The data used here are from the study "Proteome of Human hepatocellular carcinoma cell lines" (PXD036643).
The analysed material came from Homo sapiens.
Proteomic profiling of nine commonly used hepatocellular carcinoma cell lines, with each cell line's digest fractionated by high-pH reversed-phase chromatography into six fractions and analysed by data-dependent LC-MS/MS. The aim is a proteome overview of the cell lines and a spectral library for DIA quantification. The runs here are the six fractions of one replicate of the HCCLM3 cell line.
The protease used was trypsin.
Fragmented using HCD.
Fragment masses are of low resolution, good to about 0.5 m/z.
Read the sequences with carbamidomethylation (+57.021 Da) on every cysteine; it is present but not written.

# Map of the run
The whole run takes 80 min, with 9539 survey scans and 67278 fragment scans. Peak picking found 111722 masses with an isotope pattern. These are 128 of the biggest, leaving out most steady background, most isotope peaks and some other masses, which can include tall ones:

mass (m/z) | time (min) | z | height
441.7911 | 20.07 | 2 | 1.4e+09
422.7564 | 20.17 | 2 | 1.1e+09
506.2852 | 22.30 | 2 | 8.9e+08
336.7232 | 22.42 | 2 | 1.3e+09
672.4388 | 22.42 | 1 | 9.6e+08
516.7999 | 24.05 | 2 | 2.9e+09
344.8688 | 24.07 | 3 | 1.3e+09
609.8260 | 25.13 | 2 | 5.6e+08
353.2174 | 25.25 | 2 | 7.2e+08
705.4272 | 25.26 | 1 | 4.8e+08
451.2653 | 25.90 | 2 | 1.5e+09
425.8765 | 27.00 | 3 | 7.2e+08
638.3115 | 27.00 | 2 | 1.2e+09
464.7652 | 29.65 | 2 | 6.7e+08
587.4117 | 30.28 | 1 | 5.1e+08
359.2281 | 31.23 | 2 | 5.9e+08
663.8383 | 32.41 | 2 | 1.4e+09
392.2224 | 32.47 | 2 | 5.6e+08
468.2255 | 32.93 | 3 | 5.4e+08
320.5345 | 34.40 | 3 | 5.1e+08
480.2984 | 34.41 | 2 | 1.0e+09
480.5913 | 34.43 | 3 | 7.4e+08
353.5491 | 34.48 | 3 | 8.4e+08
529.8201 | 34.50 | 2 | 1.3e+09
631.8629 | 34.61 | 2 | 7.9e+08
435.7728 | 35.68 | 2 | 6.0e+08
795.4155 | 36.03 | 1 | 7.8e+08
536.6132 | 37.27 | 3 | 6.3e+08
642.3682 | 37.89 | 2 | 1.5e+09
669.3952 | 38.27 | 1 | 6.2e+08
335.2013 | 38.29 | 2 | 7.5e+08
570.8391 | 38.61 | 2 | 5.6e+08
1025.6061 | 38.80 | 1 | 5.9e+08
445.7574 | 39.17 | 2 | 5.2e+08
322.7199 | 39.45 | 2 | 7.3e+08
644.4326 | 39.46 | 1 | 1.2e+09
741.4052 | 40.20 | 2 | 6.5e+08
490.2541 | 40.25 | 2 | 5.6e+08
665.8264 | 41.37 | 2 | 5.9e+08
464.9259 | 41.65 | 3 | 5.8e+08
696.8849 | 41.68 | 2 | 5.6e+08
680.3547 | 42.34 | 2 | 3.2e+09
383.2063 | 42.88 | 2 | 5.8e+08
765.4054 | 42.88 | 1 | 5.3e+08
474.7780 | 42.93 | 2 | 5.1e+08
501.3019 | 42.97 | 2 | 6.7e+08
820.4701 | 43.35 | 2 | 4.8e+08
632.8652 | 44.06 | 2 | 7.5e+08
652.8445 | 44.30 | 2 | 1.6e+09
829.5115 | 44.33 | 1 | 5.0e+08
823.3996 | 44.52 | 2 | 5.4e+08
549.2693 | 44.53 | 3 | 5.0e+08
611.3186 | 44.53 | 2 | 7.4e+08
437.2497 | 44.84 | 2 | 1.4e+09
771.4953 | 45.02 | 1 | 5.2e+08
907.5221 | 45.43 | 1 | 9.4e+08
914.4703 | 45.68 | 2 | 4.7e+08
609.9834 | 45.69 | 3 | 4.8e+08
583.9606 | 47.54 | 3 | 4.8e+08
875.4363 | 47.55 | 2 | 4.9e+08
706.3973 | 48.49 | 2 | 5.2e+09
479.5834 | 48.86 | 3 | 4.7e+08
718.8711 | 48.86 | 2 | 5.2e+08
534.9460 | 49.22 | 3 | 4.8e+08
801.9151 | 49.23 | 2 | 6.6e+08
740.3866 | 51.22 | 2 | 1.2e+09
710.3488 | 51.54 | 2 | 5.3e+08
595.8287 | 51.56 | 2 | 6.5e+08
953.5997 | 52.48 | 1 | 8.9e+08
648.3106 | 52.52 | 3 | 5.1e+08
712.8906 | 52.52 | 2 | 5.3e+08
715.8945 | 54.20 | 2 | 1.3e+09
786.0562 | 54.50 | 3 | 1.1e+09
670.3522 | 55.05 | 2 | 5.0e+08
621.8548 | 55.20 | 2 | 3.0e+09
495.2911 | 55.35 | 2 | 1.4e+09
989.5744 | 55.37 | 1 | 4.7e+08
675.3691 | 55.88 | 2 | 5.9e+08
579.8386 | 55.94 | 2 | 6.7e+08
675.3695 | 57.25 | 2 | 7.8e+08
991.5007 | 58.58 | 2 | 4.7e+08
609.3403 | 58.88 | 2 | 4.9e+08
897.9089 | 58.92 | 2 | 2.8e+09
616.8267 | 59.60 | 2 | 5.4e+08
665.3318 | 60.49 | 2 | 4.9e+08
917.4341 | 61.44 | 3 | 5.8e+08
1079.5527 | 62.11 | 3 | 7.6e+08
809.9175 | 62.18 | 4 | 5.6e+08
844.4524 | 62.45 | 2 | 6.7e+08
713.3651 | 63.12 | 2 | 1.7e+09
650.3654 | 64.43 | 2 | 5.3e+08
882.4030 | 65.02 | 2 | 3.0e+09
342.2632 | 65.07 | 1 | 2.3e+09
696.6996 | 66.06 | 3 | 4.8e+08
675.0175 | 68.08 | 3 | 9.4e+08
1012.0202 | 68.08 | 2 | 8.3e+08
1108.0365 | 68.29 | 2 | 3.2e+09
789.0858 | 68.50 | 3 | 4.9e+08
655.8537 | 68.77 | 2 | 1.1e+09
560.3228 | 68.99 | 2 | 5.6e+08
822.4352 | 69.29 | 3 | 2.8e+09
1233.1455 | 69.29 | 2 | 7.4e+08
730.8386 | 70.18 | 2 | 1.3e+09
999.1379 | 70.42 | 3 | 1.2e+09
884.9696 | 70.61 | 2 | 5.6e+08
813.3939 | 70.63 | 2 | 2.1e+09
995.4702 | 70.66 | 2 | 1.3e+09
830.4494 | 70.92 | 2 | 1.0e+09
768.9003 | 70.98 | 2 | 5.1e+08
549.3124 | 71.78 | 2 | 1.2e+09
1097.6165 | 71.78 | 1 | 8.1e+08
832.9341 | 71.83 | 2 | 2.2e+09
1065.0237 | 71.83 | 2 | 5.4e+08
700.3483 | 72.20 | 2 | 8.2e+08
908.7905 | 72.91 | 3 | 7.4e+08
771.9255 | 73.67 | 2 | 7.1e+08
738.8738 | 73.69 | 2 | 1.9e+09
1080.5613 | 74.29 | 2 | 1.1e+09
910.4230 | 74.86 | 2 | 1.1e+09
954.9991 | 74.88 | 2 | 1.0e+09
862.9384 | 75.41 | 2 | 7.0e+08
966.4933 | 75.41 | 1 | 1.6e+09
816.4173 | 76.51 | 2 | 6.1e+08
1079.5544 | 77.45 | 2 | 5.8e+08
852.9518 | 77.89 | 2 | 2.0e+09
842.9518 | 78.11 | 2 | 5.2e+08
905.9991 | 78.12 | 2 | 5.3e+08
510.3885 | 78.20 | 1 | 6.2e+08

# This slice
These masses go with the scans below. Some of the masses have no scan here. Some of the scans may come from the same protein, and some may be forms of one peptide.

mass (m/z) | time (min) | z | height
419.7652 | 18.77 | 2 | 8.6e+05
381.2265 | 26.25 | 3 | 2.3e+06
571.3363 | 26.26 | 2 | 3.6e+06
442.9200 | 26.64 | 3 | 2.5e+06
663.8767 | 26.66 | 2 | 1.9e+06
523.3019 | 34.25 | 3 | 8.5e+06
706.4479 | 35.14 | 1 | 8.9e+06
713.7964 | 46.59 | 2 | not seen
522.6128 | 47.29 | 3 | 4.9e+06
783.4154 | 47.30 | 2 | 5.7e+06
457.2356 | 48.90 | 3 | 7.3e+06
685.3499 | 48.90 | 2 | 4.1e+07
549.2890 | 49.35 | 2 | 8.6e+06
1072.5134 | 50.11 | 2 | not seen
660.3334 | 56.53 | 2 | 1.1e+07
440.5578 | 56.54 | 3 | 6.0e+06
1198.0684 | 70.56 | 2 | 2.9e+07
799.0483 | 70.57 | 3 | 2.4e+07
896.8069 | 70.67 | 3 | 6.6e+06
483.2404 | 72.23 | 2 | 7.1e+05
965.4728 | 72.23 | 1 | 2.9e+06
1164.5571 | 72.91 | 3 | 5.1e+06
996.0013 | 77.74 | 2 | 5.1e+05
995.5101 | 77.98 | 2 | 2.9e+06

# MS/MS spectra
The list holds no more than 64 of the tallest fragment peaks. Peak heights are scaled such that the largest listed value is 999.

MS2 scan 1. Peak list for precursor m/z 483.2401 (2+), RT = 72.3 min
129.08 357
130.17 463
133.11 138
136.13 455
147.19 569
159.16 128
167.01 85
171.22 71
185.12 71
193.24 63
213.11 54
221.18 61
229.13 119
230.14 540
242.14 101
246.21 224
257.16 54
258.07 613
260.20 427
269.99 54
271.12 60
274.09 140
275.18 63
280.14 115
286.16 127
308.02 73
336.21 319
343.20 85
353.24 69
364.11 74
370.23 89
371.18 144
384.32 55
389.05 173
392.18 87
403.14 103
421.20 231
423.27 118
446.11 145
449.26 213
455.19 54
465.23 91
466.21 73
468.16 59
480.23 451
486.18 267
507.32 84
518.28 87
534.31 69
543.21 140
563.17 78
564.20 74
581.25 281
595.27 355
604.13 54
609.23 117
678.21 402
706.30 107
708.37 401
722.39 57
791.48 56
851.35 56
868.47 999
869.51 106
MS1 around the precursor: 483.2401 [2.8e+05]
Peaks accounted for:
y1-H2O 129.08
immonium Y 136.13
y1 147.19
a2 230.14
y2-H2O 242.14
b2 258.07
y2 260.20
a3 343.20
b3-H2O 353.24
b3 371.18
y3 423.27
b4-H2O 468.16
y4 480.23
b4 486.18
b5 543.21
y5 595.27
b6 706.30
y6 708.37
y7-NH3 851.35
y7 868.47
y7 iso1 869.51
Candidate: PCLDGYLK [almost certain, 99%]

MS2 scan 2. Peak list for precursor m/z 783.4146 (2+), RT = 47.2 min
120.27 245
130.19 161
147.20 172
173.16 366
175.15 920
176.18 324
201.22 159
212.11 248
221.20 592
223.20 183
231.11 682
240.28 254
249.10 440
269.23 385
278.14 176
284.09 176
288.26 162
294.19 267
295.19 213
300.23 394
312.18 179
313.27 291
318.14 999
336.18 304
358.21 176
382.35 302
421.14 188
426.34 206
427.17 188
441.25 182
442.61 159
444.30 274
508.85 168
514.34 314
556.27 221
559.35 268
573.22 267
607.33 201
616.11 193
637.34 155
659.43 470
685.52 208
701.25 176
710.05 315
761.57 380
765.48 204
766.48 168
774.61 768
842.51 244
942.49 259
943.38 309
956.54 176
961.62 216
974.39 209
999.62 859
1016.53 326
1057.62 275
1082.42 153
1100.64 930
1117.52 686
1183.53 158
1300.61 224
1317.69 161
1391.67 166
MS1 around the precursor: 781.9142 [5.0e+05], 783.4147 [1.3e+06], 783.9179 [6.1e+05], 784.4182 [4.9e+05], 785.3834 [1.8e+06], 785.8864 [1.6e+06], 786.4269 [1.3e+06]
Peaks accounted for:
y1 175.15
a2 221.20
b2-H2O 231.11
b2 249.10
y2-H2O 313.27
b3-H2O 318.14
b3 336.18
a4 421.14
y3-H2O 426.34
y3 444.30
y9++ 508.85
y4-NH3 556.27
y10++ 559.35
y4 573.22
b6 607.33
y11++ 616.11
y12++ 659.43
y13++ 710.05
p-H2O++ 774.61
y8-NH3 942.49
y9 1016.53
y10 1117.52
y12 1317.69
b13 1391.67
Candidate: FTSLTGGSLEELRR [almost certain, 99%]

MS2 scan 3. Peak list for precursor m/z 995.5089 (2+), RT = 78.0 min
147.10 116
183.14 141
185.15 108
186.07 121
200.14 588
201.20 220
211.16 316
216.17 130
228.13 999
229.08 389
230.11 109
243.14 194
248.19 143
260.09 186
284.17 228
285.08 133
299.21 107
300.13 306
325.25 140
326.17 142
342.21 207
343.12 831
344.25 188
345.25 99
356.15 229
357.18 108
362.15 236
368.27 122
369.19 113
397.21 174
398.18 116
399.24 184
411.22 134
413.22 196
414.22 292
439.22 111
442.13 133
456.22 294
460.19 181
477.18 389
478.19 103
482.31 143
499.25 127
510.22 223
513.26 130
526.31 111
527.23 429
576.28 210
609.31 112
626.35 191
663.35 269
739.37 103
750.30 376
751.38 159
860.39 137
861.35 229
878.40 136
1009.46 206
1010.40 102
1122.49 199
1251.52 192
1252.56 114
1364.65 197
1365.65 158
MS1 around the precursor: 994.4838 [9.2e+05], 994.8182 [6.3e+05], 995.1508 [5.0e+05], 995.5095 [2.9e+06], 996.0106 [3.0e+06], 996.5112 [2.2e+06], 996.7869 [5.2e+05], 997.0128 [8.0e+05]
Peaks accounted for:
y1 147.10
a2 200.14
b2-NH3 211.16
b2 228.13
y2 248.19
b3-NH3 326.17
b3 343.12
y3 362.15
b4-NH3 439.22
b4 456.22
y4-NH3 460.19
y4 477.18
y4 iso1 478.19
a5 499.25
b5-NH3 510.22
b5 527.23
y5 576.28
b6-NH3 609.31
b6 626.35
y6 663.35
b7 739.37
y7 750.30
y7 iso1 751.38
y8-H2O 860.39
y8-NH3 861.35
y8 878.40
y9 1009.46
y9 iso1 1010.40
y10 1122.49
y11 1251.52
y11 iso1 1252.56
y12 1364.65
y12 iso1 1365.65
Candidate: NLDLAVLELMQSSVDNTK [almost certain, 99%]

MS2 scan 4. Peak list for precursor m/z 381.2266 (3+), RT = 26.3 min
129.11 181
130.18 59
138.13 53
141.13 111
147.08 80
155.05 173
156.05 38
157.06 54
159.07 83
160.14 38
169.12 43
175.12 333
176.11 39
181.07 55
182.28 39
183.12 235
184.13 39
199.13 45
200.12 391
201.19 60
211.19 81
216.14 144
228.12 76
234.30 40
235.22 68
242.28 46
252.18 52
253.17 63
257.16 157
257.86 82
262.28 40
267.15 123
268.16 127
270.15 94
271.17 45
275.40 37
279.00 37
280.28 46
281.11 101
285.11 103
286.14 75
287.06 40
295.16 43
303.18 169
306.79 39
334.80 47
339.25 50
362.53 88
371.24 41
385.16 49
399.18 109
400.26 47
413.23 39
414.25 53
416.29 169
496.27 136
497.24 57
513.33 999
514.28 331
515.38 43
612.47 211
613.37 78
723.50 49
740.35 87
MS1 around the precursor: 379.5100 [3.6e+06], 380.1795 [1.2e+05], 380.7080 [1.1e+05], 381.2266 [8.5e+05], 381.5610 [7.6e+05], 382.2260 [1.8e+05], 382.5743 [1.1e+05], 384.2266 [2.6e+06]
Peaks accounted for:
y1-H2O 157.06
y1 175.12
a2 200.12
b2-NH3 211.19
b2 228.12
y2-H2O 285.11
y2 303.18
b4-NH3 385.16
y3-NH3 399.18
y7++ 414.25
y3 416.29
y4-NH3 496.27
y4-NH3 iso1 497.24
y4 513.33
y5 612.47
y5 iso1 613.37
y6 740.35
Candidate: NLSSQVPLKR [almost certain, 99%]

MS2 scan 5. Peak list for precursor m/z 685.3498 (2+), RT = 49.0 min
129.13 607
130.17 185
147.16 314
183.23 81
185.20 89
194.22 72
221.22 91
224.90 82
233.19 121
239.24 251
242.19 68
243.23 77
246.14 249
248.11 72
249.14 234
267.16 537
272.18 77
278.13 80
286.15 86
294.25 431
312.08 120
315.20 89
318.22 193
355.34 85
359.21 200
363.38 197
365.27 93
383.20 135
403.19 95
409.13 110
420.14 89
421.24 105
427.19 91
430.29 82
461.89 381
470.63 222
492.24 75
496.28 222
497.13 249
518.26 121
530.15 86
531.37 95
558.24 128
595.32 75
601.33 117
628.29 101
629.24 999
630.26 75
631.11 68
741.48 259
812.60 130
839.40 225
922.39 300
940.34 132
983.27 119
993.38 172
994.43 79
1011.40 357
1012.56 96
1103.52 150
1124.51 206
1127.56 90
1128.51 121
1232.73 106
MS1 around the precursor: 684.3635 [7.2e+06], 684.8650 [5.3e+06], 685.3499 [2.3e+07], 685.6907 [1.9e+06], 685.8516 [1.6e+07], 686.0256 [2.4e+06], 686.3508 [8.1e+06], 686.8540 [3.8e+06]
Peaks accounted for:
y1-H2O 129.13
y1 147.16
a2 239.24
y2 246.14
b2-H2O 249.14
b2 267.16
y3 359.21
b3-H2O 409.13
b7++ 420.14
b3 427.19
y4 430.29
a4 530.15
y5 531.37
b4 558.24
b5 629.24
b5 iso1 630.26
y7 741.48
y8 812.60
b7 839.40
b8-H2O 922.39
b8 940.34
b9-H2O 993.38
b9 1011.40
b9 iso1 1012.56
y10 1103.52
b10 1124.51
y11 1232.73
Candidate: HECMAPLTALVK [almost certain, 99%]

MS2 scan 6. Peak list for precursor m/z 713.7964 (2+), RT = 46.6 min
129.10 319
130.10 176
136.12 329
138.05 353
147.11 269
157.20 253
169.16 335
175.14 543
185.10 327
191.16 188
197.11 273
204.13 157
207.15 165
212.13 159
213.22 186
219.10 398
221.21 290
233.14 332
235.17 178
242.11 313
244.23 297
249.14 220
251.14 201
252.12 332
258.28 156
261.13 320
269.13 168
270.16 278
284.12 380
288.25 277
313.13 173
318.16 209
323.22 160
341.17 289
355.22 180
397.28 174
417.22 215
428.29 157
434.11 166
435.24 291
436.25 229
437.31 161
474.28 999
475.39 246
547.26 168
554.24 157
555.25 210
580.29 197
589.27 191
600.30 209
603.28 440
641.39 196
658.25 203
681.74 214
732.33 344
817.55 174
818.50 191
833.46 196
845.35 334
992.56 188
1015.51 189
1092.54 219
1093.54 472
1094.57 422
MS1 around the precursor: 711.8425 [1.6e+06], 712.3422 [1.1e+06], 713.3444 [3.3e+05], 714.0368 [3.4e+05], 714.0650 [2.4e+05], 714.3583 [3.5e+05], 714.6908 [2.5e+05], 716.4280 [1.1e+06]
Peaks accounted for: nothing assigned
Candidate: not identified

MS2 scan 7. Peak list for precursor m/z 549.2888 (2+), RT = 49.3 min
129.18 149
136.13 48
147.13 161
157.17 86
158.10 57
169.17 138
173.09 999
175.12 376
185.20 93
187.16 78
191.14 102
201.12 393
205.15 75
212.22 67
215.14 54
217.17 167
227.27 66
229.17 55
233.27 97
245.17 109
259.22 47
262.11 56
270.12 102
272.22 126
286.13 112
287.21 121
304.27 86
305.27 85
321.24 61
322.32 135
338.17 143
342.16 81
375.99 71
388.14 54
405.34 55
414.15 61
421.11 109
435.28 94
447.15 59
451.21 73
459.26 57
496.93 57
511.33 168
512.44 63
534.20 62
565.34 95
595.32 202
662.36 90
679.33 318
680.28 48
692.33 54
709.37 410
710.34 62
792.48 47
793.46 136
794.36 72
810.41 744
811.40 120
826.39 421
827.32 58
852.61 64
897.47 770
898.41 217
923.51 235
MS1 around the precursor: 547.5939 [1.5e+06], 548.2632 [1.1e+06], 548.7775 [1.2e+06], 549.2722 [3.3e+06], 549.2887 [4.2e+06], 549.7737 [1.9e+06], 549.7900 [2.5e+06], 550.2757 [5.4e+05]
Peaks accounted for:
immonium Y 136.13
y1-H2O 157.17
a2 173.09
y1 175.12
b2 201.12
b3 272.22
y2-NH3 321.24
y2 338.17
y3 451.21
y4 565.34
y5-NH3 662.36
y5 679.33
y5 iso1 680.28
y6 826.39
y6 iso1 827.32
y7 897.47
y7 iso1 898.41
b8 923.51
Candidate: SLAFNNIYR [almost certain, 99%]

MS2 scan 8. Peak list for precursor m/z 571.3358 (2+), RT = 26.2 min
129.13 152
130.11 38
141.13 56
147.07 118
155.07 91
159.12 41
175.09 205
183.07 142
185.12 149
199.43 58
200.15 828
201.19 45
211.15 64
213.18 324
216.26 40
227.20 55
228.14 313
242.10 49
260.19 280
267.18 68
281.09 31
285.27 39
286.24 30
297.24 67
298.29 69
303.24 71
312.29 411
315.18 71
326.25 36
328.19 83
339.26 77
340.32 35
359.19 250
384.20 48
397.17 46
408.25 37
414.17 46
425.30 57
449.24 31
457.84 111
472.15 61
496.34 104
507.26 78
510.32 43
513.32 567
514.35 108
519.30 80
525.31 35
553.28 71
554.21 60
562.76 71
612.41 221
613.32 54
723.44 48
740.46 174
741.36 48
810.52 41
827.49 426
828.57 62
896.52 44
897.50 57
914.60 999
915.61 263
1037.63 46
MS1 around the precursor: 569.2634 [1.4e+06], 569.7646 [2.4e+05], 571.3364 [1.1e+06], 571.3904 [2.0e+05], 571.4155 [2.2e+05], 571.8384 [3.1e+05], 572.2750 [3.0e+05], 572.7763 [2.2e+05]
Same neutral mass as scan 4, in a different charge state and at about the same time. The peaks in common include scan 4's b2, y1, y2, y4, y5 and y6.
Peaks accounted for:
y1 175.09
a2 200.15
b2-NH3 211.15
b2 228.14
y2-H2O 285.27
b3-H2O 297.24
y2 303.24
b3 315.18
b4-H2O 384.20
y8++ 457.84
y4-NH3 496.34
y4 513.32
y4 iso1 514.35
y5 612.41
y5 iso1 613.32
y6-NH3 723.44
y6 740.46
y6 iso1 741.36
y7-NH3 810.52
y7 827.49
y7 iso1 828.57
y8-H2O 896.52
y8-NH3 897.50
y8 914.60
y8 iso1 915.61
Candidate: NLSSQVPLKR [almost certain, 99%]

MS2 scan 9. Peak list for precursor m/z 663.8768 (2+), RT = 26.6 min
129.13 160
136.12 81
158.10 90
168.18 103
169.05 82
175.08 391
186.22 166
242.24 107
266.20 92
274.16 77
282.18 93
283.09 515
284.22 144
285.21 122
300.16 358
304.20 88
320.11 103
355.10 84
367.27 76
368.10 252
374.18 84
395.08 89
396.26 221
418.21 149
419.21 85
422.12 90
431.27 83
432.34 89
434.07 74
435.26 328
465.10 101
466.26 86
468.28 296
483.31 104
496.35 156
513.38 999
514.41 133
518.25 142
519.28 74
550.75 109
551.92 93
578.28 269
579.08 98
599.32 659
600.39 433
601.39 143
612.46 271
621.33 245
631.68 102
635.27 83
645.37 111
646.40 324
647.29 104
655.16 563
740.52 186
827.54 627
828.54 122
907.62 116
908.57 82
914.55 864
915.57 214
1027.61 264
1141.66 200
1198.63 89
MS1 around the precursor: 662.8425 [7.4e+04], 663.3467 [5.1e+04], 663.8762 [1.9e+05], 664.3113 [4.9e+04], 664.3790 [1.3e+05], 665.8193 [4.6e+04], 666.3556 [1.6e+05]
Relative to scan 4, the neutral mass is about 185.08 Da heavier. The peaks in common include scan 4's y1, y4, y5 and y6.
Peaks accounted for:
a2 or y1-NH3 158.10
b2-H2O 168.18
y1 175.08
b2 186.22
b3-H2O 282.18
b3-NH3 283.09
b3 300.16
b4-NH3 396.26
b5-NH3 483.31
y4-NH3 496.35
y4 513.38
y4 iso1 514.41
y5 612.46
p-H2O++ 655.16
y6 740.52
y7 827.54
y7 iso1 828.54
y8 914.55
y8 iso1 915.57
y9 1027.61
y10 1141.66
y11 1198.63
Candidate: QGNLSSQVPLKR [almost certain, 99%]

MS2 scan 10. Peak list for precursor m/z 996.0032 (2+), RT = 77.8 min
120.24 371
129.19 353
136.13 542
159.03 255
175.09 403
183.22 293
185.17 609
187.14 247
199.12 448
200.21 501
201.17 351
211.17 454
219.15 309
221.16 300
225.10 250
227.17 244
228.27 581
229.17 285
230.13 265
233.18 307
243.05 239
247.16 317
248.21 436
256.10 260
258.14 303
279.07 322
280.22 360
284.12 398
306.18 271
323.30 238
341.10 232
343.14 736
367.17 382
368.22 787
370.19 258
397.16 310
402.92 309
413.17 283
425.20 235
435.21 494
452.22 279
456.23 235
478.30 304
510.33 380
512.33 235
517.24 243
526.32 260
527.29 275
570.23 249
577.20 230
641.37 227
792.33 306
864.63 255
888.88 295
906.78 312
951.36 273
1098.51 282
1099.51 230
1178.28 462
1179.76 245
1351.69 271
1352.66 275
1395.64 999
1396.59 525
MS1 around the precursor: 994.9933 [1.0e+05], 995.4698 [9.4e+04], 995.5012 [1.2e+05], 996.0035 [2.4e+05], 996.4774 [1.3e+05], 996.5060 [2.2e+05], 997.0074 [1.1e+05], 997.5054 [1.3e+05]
Compared with scan 3, the neutral mass is about 0.99 Da heavier. Recurring here: that scan's b2, b3, b4, b5 and y2.
Peaks accounted for:
y1-H2O 129.19
a2 200.21
b2-NH3 211.17
b2 228.27
y2 248.21
b3 343.14
b4 456.23
y4 478.30
b5-NH3 510.33
b5 527.29
y5 577.20
Candidate: NLDLAVLELMQSSVDN[Deamidated]TK [more likely than not, 80%]; else none of these [less likely, 20%]

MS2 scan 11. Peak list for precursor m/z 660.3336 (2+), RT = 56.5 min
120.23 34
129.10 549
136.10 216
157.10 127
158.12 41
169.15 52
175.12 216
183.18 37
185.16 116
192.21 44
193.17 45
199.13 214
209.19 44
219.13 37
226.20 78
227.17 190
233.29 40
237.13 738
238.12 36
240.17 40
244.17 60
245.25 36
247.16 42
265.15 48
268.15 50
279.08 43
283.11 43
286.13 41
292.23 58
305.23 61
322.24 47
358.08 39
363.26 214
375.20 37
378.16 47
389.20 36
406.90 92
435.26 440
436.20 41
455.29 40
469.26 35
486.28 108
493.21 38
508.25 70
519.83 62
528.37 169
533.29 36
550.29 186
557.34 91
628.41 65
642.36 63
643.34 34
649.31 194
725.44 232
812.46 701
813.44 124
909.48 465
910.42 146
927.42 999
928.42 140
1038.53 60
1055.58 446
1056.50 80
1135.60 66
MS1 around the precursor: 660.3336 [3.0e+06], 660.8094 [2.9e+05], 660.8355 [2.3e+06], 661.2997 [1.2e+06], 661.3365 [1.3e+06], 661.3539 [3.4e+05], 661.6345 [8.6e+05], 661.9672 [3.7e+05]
Peaks accounted for:
immonium Y 136.10
y1-H2O 157.10
y1 175.12
a2 237.13
b2-H2O 247.16
b2 265.15
y2-NH3 305.23
y2 322.24
b3-H2O 375.20
y6++ 406.90
y3 435.26
y3 iso1 436.20
b4 508.25
y8++ 528.37
y4-NH3 533.29
y4 550.29
y5 649.31
y6 812.46
y6 iso1 813.44
y7-H2O 909.48
y7 927.42
y7 iso1 928.42
y8-NH3 1038.53
y8 1055.58
y8 iso1 1056.50
Candidate: TYKDYVDLFR [almost certain, 99%]

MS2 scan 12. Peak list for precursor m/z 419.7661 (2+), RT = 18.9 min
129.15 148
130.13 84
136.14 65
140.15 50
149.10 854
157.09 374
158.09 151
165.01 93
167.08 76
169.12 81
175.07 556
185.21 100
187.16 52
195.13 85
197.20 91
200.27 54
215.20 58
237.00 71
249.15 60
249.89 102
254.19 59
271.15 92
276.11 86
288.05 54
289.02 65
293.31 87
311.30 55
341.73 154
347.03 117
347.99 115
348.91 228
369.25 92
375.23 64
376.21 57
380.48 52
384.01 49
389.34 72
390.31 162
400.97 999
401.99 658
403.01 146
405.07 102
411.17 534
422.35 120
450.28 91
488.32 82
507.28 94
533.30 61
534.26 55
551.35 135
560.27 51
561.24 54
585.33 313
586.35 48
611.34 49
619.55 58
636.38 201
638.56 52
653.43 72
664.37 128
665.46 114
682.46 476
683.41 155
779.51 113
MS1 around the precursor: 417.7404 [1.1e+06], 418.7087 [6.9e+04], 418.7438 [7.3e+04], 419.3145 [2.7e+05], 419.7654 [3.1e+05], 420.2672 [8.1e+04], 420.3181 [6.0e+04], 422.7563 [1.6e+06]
Peaks accounted for:
a1 129.15
y1-H2O 157.09
y1 175.07
b2-NH3 237.00
b2 254.19
y2-NH3 271.15
y2 288.05
y5++ 293.31
y6++ 341.73
y3 389.34
b4 450.28
y4 488.32
b5-H2O 533.30
b5 551.35
y5 585.33
y5 iso1 586.35
a6 636.38
b6 664.37
y6 682.46
y6 iso1 683.41
Candidate: RPPVTLR [almost certain, 99%]

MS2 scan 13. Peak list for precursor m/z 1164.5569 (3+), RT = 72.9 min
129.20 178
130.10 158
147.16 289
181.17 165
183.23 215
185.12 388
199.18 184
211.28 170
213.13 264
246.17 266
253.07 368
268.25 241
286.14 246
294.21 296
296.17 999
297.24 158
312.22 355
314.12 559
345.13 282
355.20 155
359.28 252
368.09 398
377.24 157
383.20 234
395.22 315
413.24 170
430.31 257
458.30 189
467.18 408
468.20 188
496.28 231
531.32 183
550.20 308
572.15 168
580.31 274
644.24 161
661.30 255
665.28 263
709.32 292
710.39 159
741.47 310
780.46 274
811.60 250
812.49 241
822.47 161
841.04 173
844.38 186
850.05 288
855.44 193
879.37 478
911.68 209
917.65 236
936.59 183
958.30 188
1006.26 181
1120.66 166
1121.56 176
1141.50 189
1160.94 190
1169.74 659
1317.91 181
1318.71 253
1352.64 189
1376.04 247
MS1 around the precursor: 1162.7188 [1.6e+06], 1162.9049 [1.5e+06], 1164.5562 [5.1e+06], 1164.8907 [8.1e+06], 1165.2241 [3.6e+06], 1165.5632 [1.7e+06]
Peaks accounted for:
y1 147.16
a2 185.12
b2 213.13
y2 246.17
a3 286.14
b3-H2O 296.17
b3 314.12
y3 359.28
b4-H2O 395.22
b4 413.24
y4 430.31
y5 531.32
b5 550.20
b6 665.28
y7 741.47
y8 812.49
b8 879.37
b16-H2O++ or b23+++ 917.65
y12-NH3 1352.64
b23++ 1376.04
Candidate: DPTVHDDVLELEMDELNRHECMAPLTALVK isolated at M+1 [highly likely, 85%]; else none of these [less likely, 15%]

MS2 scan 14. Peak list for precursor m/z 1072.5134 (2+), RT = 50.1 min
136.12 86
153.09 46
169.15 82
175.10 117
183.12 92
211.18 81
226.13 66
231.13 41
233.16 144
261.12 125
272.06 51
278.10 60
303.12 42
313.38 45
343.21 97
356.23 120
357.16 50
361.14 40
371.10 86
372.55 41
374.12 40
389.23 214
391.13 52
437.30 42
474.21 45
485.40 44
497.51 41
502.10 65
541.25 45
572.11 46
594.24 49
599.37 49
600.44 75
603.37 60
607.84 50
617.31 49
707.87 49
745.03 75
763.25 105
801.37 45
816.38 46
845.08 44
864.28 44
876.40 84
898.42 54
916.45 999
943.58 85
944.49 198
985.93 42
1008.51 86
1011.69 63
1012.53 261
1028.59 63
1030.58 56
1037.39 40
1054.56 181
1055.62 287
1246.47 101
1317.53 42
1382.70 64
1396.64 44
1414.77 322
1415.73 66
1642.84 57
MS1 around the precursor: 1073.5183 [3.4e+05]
Peaks accounted for:
immonium Y 136.12
y1 175.10
a2 183.12
b2 211.18
y2-H2O 272.06
b3-H2O 356.23
b3 374.12
a4 474.21
b4-NH3 485.40
b4 502.10
b5 599.37
y6 603.37
y14++ 707.87
y7 763.25
y8 876.40
b8 898.42
b10-H2O or y10-H2O 1054.56
b10-NH3 or y10-NH3 1055.62
y12 1246.47
y13 1317.53
y14-H2O 1396.64
y14 1414.77
y14 iso1 1415.73
y16 1642.84
Candidate: IPYQPMPASSPVICAGGQDR [almost certain, 99%]

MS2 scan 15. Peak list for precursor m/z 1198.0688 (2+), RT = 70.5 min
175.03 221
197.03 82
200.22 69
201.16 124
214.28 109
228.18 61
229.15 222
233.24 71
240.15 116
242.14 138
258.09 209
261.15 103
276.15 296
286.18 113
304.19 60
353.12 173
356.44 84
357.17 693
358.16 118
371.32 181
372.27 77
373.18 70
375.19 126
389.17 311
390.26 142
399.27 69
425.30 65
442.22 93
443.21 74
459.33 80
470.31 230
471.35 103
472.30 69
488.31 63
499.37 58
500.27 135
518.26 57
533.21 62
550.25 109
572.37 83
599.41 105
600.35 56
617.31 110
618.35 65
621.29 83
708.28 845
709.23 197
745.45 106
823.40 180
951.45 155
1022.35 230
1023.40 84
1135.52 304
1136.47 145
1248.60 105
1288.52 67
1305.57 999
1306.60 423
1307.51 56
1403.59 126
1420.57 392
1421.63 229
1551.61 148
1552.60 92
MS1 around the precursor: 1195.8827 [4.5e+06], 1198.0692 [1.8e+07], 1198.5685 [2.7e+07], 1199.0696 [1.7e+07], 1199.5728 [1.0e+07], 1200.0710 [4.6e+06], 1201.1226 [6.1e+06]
Peaks accounted for:
y1 175.03
a2 201.16
b2 229.15
y2-NH3 286.18
b3 357.17
b3 iso1 358.16
a4 442.22
b4 470.31
y4-NH3 533.21
y4 550.25
b5-H2O 599.41
b5 617.31
y5 621.29
y6 708.28
y6 iso1 709.23
b6 745.45
y7 823.40
y8 951.45
y9 1022.35
y9 iso1 1023.40
y10 1135.52
y10 iso1 1136.47
y11 1248.60
y12-NH3 1288.52
y12 1305.57
y12 iso1 1306.60
y13-NH3 1403.59
y13 1420.57
y13 iso1 1421.63
y14 1551.61
y14 iso1 1552.60
Candidate: VEQLFQVMN[Deamidated]GILAQDSACSQR [highly likely, 90%]

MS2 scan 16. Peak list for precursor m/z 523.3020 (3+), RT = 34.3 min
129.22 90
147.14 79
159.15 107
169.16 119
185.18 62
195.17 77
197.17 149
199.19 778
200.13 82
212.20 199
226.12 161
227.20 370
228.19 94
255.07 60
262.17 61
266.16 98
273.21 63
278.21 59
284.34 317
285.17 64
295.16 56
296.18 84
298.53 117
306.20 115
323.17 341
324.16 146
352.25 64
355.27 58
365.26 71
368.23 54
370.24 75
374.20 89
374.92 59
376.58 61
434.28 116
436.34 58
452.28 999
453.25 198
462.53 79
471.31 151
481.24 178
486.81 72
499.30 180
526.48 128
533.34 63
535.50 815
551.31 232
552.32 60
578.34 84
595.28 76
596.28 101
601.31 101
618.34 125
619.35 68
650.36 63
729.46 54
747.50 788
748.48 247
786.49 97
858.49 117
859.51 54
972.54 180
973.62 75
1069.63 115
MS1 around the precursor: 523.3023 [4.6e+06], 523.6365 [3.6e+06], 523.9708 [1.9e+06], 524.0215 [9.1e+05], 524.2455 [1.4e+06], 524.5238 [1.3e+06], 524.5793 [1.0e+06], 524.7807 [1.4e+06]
Peaks accounted for:
b2-NH3 169.16
y4++ 266.16
b7++ 355.27
a4 370.24
a5 471.31
b5-H2O 481.24
y8++ 486.81
b5 499.30
y9-H2O++ 526.48
y9++ 535.50
b6-H2O 578.34
b6 596.28
y8 972.54
y8 iso1 973.62
y9 1069.63
Candidate: QGIVTPIEAQTRVR [highly likely, 90%]

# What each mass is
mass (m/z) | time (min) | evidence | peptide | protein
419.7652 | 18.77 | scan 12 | RPPVTLR | PCBP1 (or a close relative)
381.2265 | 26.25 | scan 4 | NLSSQVPLKR | PRKDC
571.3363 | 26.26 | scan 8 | NLSSQVPLKR | PRKDC
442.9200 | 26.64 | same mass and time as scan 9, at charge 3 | QGNLSSQVPLKR | PRKDC
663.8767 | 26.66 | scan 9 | QGNLSSQVPLKR | PRKDC
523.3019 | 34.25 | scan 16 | QGIVTPIEAQTRVR | RBM10
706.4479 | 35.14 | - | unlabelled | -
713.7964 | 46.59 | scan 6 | unlabelled | -
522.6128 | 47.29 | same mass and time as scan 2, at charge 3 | FTSLTGGSLEELRR | PRKDC
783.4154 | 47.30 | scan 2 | FTSLTGGSLEELRR | PRKDC
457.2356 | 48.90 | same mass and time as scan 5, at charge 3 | HECMAPLTALVK | PRKDC
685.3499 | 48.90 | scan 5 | HECMAPLTALVK | PRKDC
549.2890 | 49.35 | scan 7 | SLAFNNIYR | PRKDC
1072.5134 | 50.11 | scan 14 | IPYQPMPASSPVICAGGQDR | PCBP1
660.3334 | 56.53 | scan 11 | TYKDYVDLFR | PRKDC
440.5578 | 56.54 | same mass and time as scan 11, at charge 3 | TYKDYVDLFR | PRKDC
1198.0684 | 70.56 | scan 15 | VEQLFQVMN[Deamidated]GILAQDSACSQR | PRKDC
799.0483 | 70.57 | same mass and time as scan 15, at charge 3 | VEQLFQVMN[Deamidated]GILAQDSACSQR | PRKDC
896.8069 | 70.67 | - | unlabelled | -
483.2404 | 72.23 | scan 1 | PCLDGYLK | PRKDC
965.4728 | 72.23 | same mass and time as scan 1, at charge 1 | PCLDGYLK | PRKDC
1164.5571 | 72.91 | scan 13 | DPTVHDDVLELEMDELNRHECMAPLTALVK isolated at M+1 | PRKDC
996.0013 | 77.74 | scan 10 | NLDLAVLELMQSSVDN[Deamidated]TK (uncertain) | PRKDC, if the peptide is right
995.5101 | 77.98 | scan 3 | NLDLAVLELMQSSVDNTK | PRKDC

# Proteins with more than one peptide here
- Scans 1, 2, 3, 4, 5, 7, 8, 9, 11, 13 and 15: 10 peptides of DNA-dependent protein kinase catalytic subunit (PRKDC, P78527). These scans cover residues 523-532, 794-801, 1079-1087, 1574-1591, 1699-1712, 2073-2102, 3148-3159 and 3764-3784 of its 4128 residues. Scan 10 may belong here too.
- Scans 12 and 14: 2 peptides of Poly(rC)-binding protein 1 (PCBP1, Q15365). These scans cover residues 95-101 and 181-200 of its 356 residues. 1 of the peptides could also come from a close relative.